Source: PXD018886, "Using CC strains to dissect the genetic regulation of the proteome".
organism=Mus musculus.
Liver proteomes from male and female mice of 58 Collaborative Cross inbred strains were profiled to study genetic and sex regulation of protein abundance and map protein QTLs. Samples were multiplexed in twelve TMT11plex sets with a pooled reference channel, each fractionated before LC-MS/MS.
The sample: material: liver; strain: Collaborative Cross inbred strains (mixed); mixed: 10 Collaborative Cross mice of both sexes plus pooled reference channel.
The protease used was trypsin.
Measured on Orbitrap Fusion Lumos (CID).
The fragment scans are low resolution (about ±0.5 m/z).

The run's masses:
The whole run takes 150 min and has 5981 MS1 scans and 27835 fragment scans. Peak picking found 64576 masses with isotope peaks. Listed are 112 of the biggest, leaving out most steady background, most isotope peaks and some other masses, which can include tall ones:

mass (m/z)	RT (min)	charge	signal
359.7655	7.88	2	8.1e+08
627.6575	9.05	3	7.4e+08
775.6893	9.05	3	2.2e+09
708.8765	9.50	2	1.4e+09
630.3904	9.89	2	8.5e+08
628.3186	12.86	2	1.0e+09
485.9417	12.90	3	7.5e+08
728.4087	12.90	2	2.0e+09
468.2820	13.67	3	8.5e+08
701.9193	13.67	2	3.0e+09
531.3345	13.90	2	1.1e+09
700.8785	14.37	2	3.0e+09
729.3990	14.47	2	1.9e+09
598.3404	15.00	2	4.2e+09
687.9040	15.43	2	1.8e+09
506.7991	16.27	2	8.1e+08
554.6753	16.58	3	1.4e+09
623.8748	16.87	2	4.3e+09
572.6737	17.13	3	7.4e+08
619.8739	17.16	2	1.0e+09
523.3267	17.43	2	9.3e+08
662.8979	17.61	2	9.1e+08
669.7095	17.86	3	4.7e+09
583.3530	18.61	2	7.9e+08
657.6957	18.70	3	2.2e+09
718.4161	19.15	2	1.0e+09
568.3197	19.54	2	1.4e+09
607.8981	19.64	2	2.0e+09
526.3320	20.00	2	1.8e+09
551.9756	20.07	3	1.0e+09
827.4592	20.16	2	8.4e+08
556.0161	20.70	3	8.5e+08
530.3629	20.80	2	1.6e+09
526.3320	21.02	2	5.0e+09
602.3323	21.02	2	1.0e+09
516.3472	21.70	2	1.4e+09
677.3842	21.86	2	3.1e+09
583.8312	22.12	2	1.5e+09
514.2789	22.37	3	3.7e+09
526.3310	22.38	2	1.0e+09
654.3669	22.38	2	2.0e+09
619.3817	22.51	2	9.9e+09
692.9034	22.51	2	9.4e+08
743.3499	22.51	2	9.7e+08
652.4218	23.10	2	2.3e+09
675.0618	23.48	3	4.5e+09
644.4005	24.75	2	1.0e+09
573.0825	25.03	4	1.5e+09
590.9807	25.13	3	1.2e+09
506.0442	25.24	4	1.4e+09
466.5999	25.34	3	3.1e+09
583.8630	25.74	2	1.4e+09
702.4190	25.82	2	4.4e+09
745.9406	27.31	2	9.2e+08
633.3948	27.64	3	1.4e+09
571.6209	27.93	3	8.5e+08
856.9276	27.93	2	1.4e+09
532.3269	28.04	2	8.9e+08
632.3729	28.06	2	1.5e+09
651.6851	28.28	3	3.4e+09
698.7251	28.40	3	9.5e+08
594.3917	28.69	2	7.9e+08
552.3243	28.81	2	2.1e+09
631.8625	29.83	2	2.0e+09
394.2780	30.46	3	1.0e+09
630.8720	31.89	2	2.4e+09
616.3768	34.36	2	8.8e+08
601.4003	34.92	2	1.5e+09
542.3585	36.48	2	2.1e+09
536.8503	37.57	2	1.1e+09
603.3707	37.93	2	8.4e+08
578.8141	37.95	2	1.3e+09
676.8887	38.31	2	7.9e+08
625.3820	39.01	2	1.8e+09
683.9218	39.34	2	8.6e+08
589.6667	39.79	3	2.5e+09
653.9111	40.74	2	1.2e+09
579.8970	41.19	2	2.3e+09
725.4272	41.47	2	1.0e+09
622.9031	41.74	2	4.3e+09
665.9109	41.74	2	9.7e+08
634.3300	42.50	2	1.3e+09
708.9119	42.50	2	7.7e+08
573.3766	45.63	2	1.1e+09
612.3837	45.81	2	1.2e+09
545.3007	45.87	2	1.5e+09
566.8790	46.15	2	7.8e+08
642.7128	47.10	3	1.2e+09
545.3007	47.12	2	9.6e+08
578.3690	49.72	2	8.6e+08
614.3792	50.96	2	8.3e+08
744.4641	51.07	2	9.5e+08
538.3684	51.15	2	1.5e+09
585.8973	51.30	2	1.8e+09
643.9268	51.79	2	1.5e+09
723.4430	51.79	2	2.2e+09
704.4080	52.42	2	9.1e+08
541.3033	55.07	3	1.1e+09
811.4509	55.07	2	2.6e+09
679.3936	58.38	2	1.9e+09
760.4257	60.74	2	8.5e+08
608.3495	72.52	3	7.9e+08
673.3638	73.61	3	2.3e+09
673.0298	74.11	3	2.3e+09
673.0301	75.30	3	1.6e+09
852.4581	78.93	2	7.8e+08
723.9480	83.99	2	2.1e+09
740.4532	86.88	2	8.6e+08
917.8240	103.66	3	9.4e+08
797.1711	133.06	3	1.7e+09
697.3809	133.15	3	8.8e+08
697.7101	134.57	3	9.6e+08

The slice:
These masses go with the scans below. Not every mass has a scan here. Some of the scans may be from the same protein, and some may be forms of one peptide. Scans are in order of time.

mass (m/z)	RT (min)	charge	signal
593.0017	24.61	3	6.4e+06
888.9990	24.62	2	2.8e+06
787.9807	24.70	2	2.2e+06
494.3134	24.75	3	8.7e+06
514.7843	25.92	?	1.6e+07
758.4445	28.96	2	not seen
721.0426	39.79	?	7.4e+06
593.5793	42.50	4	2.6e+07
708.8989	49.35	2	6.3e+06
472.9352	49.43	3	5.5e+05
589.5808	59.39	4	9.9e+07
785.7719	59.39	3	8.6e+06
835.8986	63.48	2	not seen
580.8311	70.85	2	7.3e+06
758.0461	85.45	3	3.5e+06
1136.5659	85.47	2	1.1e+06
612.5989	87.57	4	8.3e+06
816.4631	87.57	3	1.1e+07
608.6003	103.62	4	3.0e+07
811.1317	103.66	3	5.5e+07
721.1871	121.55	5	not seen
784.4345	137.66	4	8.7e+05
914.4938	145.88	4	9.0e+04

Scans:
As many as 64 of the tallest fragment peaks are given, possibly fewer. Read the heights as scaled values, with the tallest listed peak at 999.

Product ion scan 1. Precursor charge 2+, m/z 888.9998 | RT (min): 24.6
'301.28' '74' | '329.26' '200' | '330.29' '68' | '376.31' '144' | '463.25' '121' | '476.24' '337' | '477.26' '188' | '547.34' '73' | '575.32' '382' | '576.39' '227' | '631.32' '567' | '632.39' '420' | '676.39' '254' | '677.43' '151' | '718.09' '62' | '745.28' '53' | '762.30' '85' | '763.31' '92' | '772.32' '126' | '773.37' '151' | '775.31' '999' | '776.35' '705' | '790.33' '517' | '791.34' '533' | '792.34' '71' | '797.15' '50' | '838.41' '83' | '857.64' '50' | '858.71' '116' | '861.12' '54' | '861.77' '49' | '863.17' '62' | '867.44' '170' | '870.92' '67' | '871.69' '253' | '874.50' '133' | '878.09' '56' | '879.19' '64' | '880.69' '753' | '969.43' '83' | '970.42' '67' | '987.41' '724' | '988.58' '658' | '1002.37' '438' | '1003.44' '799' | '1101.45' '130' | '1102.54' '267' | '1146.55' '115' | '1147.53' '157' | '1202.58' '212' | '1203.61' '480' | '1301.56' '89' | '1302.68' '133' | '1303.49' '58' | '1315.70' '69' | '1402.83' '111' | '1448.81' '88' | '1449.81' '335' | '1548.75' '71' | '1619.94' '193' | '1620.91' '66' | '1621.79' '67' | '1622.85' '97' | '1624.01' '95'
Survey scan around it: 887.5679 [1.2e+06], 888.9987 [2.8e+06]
Suggested sequence: [TMT6plex]-VFVTNPDGSPASK[TMT6plex]
Confidence: near certain
Protein: Complement C3 (C3, P01027)
Peaks accounted for:
a1: 301.28
b1: 329.26
y1: 376.31
y2: 463.25
b2: 476.24
a3: 547.34
b3: 575.32
y4: 631.32
b4: 676.39
b5-H2O: 772.32
b5-NH3: 773.37
y6: 775.31
b5: 790.33
y8-H2O: 969.43
y8: 987.41
b7: 1002.37
y9: 1101.45
b9: 1146.55
y10: 1202.58
y11: 1301.56
y12: 1448.81

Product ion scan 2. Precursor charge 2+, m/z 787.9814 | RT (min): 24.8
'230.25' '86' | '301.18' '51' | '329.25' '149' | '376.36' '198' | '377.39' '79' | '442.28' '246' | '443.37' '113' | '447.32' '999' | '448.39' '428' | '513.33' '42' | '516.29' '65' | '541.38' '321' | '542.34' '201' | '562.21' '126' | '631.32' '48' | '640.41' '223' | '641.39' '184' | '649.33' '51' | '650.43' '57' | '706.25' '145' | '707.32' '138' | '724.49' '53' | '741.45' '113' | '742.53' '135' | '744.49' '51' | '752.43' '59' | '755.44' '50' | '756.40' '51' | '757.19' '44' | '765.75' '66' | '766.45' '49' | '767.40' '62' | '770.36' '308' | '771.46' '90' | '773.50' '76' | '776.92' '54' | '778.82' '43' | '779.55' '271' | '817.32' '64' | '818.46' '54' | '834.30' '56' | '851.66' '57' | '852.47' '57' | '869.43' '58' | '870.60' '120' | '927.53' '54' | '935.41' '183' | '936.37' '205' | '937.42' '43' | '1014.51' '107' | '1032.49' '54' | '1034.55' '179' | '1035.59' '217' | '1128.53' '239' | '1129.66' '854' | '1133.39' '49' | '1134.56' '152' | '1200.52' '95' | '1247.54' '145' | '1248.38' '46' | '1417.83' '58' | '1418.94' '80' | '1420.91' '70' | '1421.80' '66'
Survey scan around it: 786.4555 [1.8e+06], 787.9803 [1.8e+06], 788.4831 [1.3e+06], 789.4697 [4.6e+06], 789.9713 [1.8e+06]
Suggested sequence: [TMT6plex]-VLVVTQGSN[Deamidated]AK[TMT6plex]
Confidence: near certain
Protein: Complement C3 (C3, P01027)
Peaks accounted for:
a1: 301.18
b1: 329.25
y1: 376.36
b2: 442.28
y2: 447.32
a3: 513.33
b3: 541.38
y3: 562.21
y4-H2O: 631.32
b4: 640.41
y4: 649.33
y5: 706.25
b5: 741.45
y6-NH3: 817.32
y6: 834.30
b6-H2O: 851.66
b6: 869.43
y7: 935.41
y8: 1034.55
b9: 1128.53

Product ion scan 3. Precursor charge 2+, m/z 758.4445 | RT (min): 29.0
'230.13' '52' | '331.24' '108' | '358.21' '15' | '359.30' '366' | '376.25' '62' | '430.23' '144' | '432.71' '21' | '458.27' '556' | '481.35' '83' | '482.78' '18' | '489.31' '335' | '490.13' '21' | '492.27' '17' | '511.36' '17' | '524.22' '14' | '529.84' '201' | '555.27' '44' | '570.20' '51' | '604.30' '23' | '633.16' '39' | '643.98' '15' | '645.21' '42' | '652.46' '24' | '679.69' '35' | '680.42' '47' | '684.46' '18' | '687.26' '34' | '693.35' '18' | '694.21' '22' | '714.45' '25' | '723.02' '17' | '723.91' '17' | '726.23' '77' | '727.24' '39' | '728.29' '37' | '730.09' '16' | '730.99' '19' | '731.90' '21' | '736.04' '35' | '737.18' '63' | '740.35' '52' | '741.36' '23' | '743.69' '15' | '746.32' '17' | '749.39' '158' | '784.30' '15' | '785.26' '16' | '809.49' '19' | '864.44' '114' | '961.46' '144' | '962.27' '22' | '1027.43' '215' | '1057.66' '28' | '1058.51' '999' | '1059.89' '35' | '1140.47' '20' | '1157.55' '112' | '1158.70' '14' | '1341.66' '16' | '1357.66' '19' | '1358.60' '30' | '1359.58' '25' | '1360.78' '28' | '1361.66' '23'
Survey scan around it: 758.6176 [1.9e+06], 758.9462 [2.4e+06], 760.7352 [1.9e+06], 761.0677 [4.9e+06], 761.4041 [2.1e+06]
Suggested sequence: [TMT6plex]-EVPPPYDIK[TMT6plex]
Confidence: near certain
Protein: E3 ubiquitin-protein ligase RBBP6 (Rbbp6, P97868)
Peaks accounted for:
a1: 331.24
b1: 359.30
y1: 376.25
a2: 430.23
y5(2+): 432.71
b2: 458.27
y6(2+): 481.35
y2: 489.31
y2+i: 490.13
y7(2+): 529.84
b3: 555.27
y3: 604.30
b4: 652.46
y5: 864.44
y6: 961.46
y6+i: 962.27
b7: 1027.43
y7: 1058.51
b8: 1140.47
y8: 1157.55
y8+i: 1158.70

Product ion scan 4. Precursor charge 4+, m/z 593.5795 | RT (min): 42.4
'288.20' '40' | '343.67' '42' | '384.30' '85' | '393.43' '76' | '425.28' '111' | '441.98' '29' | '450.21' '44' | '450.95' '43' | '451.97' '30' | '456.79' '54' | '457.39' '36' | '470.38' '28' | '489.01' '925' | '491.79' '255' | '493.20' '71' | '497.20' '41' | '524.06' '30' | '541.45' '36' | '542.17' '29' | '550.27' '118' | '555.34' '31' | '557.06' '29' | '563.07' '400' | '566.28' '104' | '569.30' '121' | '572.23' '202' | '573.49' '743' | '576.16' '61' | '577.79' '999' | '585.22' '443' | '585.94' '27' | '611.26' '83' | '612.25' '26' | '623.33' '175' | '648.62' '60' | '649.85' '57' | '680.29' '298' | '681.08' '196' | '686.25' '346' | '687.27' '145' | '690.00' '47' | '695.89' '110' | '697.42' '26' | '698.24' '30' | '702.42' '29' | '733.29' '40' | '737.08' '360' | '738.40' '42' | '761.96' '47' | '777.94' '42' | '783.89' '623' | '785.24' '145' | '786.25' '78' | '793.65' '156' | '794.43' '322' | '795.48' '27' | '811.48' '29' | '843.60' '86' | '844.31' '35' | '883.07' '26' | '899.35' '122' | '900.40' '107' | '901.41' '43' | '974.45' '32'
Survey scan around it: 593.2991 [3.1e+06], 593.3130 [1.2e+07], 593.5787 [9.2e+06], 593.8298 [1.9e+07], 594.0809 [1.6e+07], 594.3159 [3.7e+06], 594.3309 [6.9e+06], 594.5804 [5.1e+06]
Suggested sequence: [TMT6plex]-M[Oxidation]ELK[TMT6plex]PGDNLNVNFHLR
Confidence: near certain
Protein: Complement C3 (C3, P01027)
Peaks accounted for:
y2: 288.20
y3: 425.28
b4(2+): 489.01
b6(2+): 566.28
y4: 572.23
y13(3+): 585.22
b7(2+): 623.33
b8(2+): 680.29
y5: 686.25
y5+i: 687.27
y12(2+): 698.24
b9(2+): 737.08
y6: 785.24
y6+i: 786.25
b10(2+): 794.43
b11(2+): 843.60
y7: 899.35

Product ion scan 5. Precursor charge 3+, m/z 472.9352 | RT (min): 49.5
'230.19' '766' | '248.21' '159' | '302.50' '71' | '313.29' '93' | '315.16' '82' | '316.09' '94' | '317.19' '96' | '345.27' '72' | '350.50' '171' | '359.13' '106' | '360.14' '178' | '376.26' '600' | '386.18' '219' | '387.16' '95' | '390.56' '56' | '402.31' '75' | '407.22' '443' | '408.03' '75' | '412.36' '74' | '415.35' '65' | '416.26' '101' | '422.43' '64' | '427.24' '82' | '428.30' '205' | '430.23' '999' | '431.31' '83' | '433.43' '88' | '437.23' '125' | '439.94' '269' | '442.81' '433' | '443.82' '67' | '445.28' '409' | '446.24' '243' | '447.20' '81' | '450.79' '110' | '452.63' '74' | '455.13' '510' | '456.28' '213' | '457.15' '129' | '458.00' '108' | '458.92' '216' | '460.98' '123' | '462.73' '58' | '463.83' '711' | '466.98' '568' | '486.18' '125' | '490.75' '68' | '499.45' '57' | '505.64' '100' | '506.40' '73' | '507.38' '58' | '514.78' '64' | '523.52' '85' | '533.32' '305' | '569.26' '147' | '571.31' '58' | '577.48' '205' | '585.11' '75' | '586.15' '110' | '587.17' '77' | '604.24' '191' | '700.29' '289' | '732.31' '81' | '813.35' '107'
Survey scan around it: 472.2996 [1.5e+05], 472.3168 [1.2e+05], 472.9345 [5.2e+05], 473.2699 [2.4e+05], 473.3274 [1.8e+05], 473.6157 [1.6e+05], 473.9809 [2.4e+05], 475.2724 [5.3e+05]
Suggested sequence: [TMT6plex]-DLELLASGVDR
Confidence: near certain
Protein: Complement C3 (C3, P01027)
Peaks accounted for:
a1: 317.19
b1: 345.27
y7(2+): 359.13
b5(2+): 407.22
a2: 430.23
b6(2+): 442.81
precursor-H2O(3+): 466.98
b7(2+): 486.18
b8(2+): 514.78
y5: 533.32
b3-H2O: 569.26
y6: 604.24
b4: 700.29

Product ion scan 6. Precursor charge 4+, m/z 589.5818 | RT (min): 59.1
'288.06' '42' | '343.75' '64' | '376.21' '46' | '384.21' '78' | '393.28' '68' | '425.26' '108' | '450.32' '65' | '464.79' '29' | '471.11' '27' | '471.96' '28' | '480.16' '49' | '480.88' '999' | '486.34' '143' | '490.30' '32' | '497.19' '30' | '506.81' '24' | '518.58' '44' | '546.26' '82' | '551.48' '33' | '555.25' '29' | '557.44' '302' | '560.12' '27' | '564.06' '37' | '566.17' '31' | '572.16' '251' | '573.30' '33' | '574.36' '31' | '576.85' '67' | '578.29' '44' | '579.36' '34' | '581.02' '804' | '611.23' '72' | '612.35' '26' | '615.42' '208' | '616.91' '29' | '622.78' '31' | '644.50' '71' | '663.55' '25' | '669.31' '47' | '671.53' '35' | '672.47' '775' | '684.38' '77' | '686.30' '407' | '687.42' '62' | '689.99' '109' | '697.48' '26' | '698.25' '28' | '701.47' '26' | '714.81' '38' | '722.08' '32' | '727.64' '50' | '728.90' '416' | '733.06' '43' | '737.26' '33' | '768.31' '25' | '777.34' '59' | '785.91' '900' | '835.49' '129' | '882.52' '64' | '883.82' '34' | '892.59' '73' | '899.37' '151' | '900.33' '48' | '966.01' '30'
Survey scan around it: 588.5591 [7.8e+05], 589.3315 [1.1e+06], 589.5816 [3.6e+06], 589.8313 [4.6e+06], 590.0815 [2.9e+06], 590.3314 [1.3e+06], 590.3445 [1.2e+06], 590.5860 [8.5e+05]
Against scan 4, this peptide measures about 15.99 Da lighter. The peaks in common include that scan's y2, y3, y4, y5 and y7. Moved by the same mass, divided by the ion's charge: that scan's b4(2+) to 480.88, b7(2+) to 615.42, b8(2+) to 672.47, b9(2+) to 728.90, b11(2+) to 835.49.
Suggested sequence: [TMT6plex]-MELK[TMT6plex]PGDNLNVNFHLR
Confidence: near certain
Protein: Complement C3 (C3, P01027)
Peaks accounted for:
y2: 288.06
y3: 425.26
b4(2+): 480.88
b2: 490.30
y8(2+): 506.81
y4: 572.16
y4+i: 573.30
b7(2+): 615.42
b8(2+): 672.47
y5: 686.30
y5+i: 687.42
b9(2+): 728.90
b10(2+): 785.91
b11(2+): 835.49
y7: 899.37
y7+i: 900.33

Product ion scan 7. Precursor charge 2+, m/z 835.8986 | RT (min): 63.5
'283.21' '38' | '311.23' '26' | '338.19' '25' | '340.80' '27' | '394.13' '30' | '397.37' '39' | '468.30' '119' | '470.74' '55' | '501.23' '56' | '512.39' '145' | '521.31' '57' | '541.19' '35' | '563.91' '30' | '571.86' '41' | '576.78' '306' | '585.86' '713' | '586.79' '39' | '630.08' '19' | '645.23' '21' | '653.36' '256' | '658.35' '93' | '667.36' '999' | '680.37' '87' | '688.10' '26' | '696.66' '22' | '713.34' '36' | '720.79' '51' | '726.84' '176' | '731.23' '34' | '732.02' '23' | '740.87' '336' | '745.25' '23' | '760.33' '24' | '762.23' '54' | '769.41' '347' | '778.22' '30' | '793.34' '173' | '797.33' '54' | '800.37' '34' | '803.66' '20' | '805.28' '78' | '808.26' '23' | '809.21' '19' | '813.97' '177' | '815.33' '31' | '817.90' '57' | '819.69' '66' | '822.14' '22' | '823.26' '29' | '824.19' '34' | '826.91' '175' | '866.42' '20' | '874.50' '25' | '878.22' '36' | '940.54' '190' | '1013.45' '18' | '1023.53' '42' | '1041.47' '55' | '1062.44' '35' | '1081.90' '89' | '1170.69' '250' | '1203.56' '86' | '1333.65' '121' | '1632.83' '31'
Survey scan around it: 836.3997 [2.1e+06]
Suggested sequence: [TMT6plex]-THPDIFTEYFGD
Confidence: near certain
Protein: DEP domain-containing protein 7 (Depdc7, Q91WS7)
Peaks accounted for:
y3: 338.19
b2: 468.30
b6(2+): 470.74
y4: 501.23
b7-H2O(2+): 512.39
b7(2+): 521.31
b8-H2O(2+): 576.78
b8(2+): 585.86
b9-H2O(2+): 658.35
b9(2+): 667.36
b4: 680.37
y6-H2O: 713.34
y6: 731.23
b10(2+): 740.87
b11(2+): 769.41
b5: 793.34
precursor-H2O(2+): 826.91
b6: 940.54
b7-H2O: 1023.53
b7: 1041.47
b8: 1170.69
y10: 1203.56
b9: 1333.65

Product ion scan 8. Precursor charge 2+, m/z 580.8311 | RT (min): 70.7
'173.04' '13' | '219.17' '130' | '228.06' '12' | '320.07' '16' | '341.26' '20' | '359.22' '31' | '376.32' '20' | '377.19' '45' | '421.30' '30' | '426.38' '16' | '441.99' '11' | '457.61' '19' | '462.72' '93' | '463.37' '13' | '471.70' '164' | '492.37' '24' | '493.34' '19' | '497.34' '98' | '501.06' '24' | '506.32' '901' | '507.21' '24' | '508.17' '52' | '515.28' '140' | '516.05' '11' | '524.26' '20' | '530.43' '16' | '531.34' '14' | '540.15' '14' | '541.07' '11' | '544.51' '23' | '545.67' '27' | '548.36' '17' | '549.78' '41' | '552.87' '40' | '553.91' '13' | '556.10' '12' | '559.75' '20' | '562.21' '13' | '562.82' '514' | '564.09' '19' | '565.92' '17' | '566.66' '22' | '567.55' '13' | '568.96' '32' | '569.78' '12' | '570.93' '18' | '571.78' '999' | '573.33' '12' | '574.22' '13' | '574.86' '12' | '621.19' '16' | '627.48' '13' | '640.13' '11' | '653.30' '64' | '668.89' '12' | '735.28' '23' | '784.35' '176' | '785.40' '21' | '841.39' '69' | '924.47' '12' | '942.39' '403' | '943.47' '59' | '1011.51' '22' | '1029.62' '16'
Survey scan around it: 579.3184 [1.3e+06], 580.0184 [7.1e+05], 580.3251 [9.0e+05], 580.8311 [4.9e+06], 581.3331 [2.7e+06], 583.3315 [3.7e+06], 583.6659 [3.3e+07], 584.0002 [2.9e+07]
Suggested sequence: [TMT6plex]-PVNLMGTSL
Confidence: near certain
Protein: CDK5 regulatory subunit-associated protein 3 (Cdk5rap3, Q99LM2)
Peaks accounted for:
y2: 219.17
y4: 377.19
y5: 508.17
precursor-H2O(2+): 571.78
b4: 653.30
y7: 735.28
b5: 784.35
b5+i: 785.40
b6: 841.39
b7: 942.39
b7+i: 943.47
b8-H2O: 1011.51

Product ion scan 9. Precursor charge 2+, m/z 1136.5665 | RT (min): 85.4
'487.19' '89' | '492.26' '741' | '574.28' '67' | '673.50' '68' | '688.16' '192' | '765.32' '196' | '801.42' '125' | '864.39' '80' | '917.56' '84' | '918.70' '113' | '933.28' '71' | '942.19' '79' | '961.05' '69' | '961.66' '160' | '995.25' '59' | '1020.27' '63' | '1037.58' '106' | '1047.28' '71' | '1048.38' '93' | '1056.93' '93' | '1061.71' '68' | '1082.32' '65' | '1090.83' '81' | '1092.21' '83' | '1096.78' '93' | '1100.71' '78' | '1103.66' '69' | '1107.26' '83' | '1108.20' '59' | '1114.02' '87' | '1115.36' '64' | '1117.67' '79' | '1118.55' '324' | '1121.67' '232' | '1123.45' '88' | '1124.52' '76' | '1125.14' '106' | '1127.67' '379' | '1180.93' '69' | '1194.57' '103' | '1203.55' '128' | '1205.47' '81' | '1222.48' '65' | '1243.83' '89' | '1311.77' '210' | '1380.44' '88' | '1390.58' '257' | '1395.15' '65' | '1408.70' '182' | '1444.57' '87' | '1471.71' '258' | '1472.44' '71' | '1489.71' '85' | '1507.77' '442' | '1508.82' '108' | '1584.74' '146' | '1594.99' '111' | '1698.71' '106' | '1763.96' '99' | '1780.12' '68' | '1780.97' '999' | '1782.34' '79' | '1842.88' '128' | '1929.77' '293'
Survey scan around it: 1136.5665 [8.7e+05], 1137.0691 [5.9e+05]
Suggested sequence: [TMT6plex]-LSGSNLC[Carbamidomethyl]SSSWVSADGFLR
Confidence: near certain
Protein: Pre-mRNA-processing factor 40 homolog A (Prpf40a, Q9R1C7)
Peaks accounted for:
b3: 487.19
y4: 492.26
b4: 574.28
y7: 765.32
b6: 801.42
y8: 864.39
b7: 961.66
b8: 1048.38
b9-H2O: 1117.67
b9-NH3: 1118.55
precursor-H2O(2+): 1127.67
a10: 1194.57
b10-NH3: 1205.47
b10: 1222.48
y12: 1311.77
b11-H2O: 1390.58
b11: 1408.70
y13: 1471.71
b12-H2O: 1489.71
b12: 1507.77
b12+i: 1508.82
y14: 1584.74
b13: 1594.99
y15: 1698.71
b15-NH3: 1763.96
b15: 1780.97
y17: 1842.88
y18: 1929.77

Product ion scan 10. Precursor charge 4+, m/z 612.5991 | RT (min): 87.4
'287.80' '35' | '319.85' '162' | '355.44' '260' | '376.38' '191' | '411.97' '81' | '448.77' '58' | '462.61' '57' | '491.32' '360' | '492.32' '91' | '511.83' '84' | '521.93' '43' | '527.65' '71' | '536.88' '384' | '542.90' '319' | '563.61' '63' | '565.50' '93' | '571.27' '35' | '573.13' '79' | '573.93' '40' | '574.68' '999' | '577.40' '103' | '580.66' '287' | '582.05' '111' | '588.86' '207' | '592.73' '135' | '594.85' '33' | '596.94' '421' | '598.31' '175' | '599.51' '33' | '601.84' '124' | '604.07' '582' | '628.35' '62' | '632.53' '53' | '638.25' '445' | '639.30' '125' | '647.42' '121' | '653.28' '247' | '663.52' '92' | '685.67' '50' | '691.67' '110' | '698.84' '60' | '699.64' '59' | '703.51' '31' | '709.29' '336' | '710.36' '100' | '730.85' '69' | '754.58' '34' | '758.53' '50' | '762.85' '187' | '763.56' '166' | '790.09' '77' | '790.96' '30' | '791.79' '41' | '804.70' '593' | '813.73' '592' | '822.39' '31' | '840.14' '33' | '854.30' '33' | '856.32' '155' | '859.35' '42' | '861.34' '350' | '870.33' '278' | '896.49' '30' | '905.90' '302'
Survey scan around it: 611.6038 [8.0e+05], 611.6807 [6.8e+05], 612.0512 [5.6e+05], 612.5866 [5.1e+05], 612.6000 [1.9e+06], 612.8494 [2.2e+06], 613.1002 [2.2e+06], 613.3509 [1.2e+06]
Suggested sequence: [TMT6plex]-AQGLISHIIYAQTLAM[Oxidation]DK[TMT6plex]
Confidence: near certain
Protein: Glycine N-acyltransferase-like protein (Gm4952, Q5FW57)
Peaks accounted for:
y3(2+): 319.85
y4(2+): 355.44
y1: 376.38
y2: 491.32
y2+i: 492.32
b9(2+): 582.05
y3: 638.25
y3+i: 639.30
b10(2+): 663.52
b11(2+): 698.84
y4: 709.29
y4+i: 710.36
b12(2+): 762.85
b13(2+): 813.73
y5: 822.39
b14(2+): 870.33
b15(2+): 905.90

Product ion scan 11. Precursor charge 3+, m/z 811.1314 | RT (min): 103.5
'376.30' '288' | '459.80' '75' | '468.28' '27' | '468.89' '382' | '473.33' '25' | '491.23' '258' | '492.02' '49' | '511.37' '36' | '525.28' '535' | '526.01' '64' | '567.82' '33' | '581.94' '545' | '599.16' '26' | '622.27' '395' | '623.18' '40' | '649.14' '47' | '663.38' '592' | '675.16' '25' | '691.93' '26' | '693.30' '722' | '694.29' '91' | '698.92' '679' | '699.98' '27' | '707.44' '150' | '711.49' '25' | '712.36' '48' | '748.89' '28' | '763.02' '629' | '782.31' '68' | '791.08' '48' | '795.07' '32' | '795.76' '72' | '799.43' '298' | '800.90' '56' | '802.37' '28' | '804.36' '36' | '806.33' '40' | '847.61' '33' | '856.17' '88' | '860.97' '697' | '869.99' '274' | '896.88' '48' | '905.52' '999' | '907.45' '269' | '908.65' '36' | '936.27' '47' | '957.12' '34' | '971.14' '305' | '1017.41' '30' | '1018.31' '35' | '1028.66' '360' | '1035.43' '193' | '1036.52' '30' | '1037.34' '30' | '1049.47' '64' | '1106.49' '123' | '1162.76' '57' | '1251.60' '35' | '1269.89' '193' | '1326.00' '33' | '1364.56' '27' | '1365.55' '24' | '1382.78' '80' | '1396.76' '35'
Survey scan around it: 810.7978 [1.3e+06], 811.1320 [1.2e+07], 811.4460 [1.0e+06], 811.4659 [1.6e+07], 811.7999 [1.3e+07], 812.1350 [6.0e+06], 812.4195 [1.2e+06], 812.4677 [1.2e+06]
Compared with scan 10, this peptide measures about 15.99 Da lighter. Shared peaks include scan 10's b9(2+), b10(2+), b11(2+), b12(2+), b14(2+), b15(2+), y1 and y2. Shifted by that mass: that scan's y3 to 622.27, y4 to 693.30, y5 to 806.33.
Suggested sequence: [TMT6plex]-AQGLISHIIYAQTLAMDK[TMT6plex]
Confidence: near certain
Protein: Glycine N-acyltransferase-like protein (Gm4952, Q5FW57)
Peaks accounted for:
y1: 376.30
b3-H2O: 468.28
b7(2+): 468.89
y2-H2O: 473.33
y2: 491.23
b8(2+): 525.28
b9(2+): 581.94
y3: 622.27
y3+i: 623.18
b10(2+): 663.38
y10(2+): 691.93
y4: 693.30
y4+i: 694.29
b11(2+): 698.92
b5: 712.36
b12(2+): 763.02
b6: 799.43
y5: 806.33
y13(2+) or b14-H2O(2+): 860.97
b14(2+): 869.99
b15(2+): 905.52
y6: 907.45
b16(2+): 971.14
y7-H2O: 1017.41
b17(2+): 1028.66
y7: 1035.43
y7+i: 1036.52
b8: 1049.47
y8: 1106.49
b9: 1162.76
y9-H2O: 1251.60
y10: 1382.78
b11: 1396.76

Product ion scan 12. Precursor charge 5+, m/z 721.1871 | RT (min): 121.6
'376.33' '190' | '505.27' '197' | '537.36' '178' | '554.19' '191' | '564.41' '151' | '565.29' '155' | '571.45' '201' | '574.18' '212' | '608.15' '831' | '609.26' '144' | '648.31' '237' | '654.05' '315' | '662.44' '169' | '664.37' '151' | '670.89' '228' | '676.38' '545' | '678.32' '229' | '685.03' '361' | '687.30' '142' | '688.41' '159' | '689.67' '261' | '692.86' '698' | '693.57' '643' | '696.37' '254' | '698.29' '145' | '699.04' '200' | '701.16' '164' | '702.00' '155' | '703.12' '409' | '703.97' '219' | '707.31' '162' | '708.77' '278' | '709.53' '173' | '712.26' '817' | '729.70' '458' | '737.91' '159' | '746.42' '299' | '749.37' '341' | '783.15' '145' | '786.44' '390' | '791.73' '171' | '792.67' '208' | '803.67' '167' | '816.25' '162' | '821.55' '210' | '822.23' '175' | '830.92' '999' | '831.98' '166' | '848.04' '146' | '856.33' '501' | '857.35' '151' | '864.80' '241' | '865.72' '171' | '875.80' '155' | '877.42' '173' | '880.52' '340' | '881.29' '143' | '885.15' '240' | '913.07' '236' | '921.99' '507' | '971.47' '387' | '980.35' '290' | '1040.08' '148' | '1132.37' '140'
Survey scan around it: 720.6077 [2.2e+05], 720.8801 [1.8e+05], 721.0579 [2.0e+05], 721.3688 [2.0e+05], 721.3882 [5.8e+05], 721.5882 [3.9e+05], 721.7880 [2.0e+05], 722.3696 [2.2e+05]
Suggested sequence: not identified

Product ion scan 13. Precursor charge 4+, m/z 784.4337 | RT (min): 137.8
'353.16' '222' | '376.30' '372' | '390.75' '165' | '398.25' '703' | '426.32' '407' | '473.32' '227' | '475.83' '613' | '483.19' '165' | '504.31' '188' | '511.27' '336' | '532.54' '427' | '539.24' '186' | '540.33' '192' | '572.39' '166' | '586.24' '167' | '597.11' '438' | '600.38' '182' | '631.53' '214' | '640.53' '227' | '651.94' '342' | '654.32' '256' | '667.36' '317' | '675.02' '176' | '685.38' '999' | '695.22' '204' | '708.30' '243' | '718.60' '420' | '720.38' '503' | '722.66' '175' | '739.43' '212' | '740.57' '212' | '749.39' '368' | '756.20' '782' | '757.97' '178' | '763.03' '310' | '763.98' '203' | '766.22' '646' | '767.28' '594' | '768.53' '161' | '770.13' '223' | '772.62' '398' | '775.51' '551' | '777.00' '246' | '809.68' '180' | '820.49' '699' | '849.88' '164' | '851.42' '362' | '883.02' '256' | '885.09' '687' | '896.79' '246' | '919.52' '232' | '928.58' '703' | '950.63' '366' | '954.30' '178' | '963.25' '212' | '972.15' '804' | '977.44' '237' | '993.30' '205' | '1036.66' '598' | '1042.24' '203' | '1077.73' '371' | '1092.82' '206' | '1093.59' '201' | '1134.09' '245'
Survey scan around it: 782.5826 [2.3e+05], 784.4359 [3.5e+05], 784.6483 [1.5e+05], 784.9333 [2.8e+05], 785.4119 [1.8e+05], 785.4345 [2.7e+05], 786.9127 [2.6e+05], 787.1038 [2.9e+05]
Suggested sequence: [TMT6plex]-PIVQIAVIESSESLDC[Carbamidomethyl]QLLAVTHAGVR
Confidence: near certain
Protein: Nuclear pore complex protein Nup155 (Nup155, Q99P88)
Peaks accounted for:
a3: 511.27
y5 or b3: 539.24
y6 or b10(2+): 640.53
b4: 667.36
y13(2+): 720.38
y7: 739.43
y14(2+): 777.00
y15(2+): 820.49
b6: 851.42
y16(2+): 885.09
y17(2+): 928.58
b7: 950.63
y18(2+): 972.15
y10 or y19(2+): 1036.66

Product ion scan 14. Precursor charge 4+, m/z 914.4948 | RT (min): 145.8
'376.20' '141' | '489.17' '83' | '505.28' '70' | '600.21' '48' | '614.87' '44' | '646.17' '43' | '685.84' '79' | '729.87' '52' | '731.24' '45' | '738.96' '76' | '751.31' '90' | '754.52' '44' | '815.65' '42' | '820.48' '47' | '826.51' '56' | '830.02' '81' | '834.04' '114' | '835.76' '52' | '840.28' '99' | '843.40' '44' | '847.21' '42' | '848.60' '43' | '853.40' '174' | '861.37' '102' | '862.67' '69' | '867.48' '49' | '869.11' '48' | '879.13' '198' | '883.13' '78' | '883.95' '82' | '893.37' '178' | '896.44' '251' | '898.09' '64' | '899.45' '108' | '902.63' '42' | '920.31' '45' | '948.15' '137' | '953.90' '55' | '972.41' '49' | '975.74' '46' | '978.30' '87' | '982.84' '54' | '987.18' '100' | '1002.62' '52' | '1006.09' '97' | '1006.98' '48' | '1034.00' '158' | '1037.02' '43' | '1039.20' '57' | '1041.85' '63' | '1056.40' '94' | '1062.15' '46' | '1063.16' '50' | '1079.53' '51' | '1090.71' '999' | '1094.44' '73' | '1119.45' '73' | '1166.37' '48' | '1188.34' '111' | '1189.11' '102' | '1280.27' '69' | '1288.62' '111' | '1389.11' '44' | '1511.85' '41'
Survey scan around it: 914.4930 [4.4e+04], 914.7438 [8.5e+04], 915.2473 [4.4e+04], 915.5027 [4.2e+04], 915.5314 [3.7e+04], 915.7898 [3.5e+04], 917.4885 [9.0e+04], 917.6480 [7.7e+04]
Suggested sequence: [TMT6plex]-LESEETIVLEAHDAQGDIPVTVTVQDFLK[TMT6plex]
Confidence: very likely
Protein: Complement C3 (C3, P01027)
Peaks accounted for:
y1: 376.20
y2: 489.17
y4: 751.31
y5-H2O: 861.37
y5: 879.13
b14(2+): 883.95
b15(2+): 948.15
y6: 978.30
b17(2+): 1034.00
y7: 1079.53
b18(2+): 1090.71
b20(2+): 1188.34
b22(2+): 1288.62

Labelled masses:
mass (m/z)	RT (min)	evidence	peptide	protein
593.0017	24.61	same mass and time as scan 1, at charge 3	[TMT6plex]-VFVTNPDGSPASK[TMT6plex]	C3
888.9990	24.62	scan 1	[TMT6plex]-VFVTNPDGSPASK[TMT6plex]	C3
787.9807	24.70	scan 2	[TMT6plex]-VLVVTQGSN[Deamidated]AK[TMT6plex]	C3
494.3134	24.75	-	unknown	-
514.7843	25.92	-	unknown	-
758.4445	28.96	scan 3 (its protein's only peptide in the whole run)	[TMT6plex]-EVPPPYDIK[TMT6plex]	Rbbp6 (rests on one peptide)
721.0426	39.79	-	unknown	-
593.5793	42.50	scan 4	[TMT6plex]-M[Oxidation]ELK[TMT6plex]PGDNLNVNFHLR	C3
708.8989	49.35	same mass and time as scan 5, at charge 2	[TMT6plex]-DLELLASGVDR	C3
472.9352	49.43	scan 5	[TMT6plex]-DLELLASGVDR	C3
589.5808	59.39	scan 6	[TMT6plex]-MELK[TMT6plex]PGDNLNVNFHLR	C3
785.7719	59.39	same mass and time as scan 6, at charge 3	[TMT6plex]-MELK[TMT6plex]PGDNLNVNFHLR	C3
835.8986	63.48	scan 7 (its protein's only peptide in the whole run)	[TMT6plex]-THPDIFTEYFGD	Depdc7 (rests on one peptide)
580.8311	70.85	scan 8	[TMT6plex]-PVNLMGTSL	Cdk5rap3
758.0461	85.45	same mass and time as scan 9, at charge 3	[TMT6plex]-LSGSNLC[Carbamidomethyl]SSSWVSADGFLR	Prpf40a
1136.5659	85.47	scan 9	[TMT6plex]-LSGSNLC[Carbamidomethyl]SSSWVSADGFLR	Prpf40a
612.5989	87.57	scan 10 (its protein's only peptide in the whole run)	[TMT6plex]-AQGLISHIIYAQTLAM[Oxidation]DK[TMT6plex]	Gm4952 (rests on one peptide)
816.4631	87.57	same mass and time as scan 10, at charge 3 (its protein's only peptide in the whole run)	[TMT6plex]-AQGLISHIIYAQTLAM[Oxidation]DK[TMT6plex]	Gm4952 (rests on one peptide)
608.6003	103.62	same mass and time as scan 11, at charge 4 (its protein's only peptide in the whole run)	[TMT6plex]-AQGLISHIIYAQTLAMDK[TMT6plex]	Gm4952 (rests on one peptide)
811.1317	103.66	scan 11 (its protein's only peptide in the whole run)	[TMT6plex]-AQGLISHIIYAQTLAMDK[TMT6plex]	Gm4952 (rests on one peptide)
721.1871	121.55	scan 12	unknown	-
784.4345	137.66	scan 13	[TMT6plex]-PIVQIAVIESSESLDC[Carbamidomethyl]QLLAVTHAGVR	Nup155
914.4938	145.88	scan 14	[TMT6plex]-LESEETIVLEAHDAQGDIPVTVTVQDFLK[TMT6plex]	C3

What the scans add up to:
- Scans 1, 2, 4, 5, 6 and 14: 5 peptides of Complement C3 (C3, P01027). These scans cover residues 38-66, 375-398, 463-478 and 1417-1427 of its 1663 residues.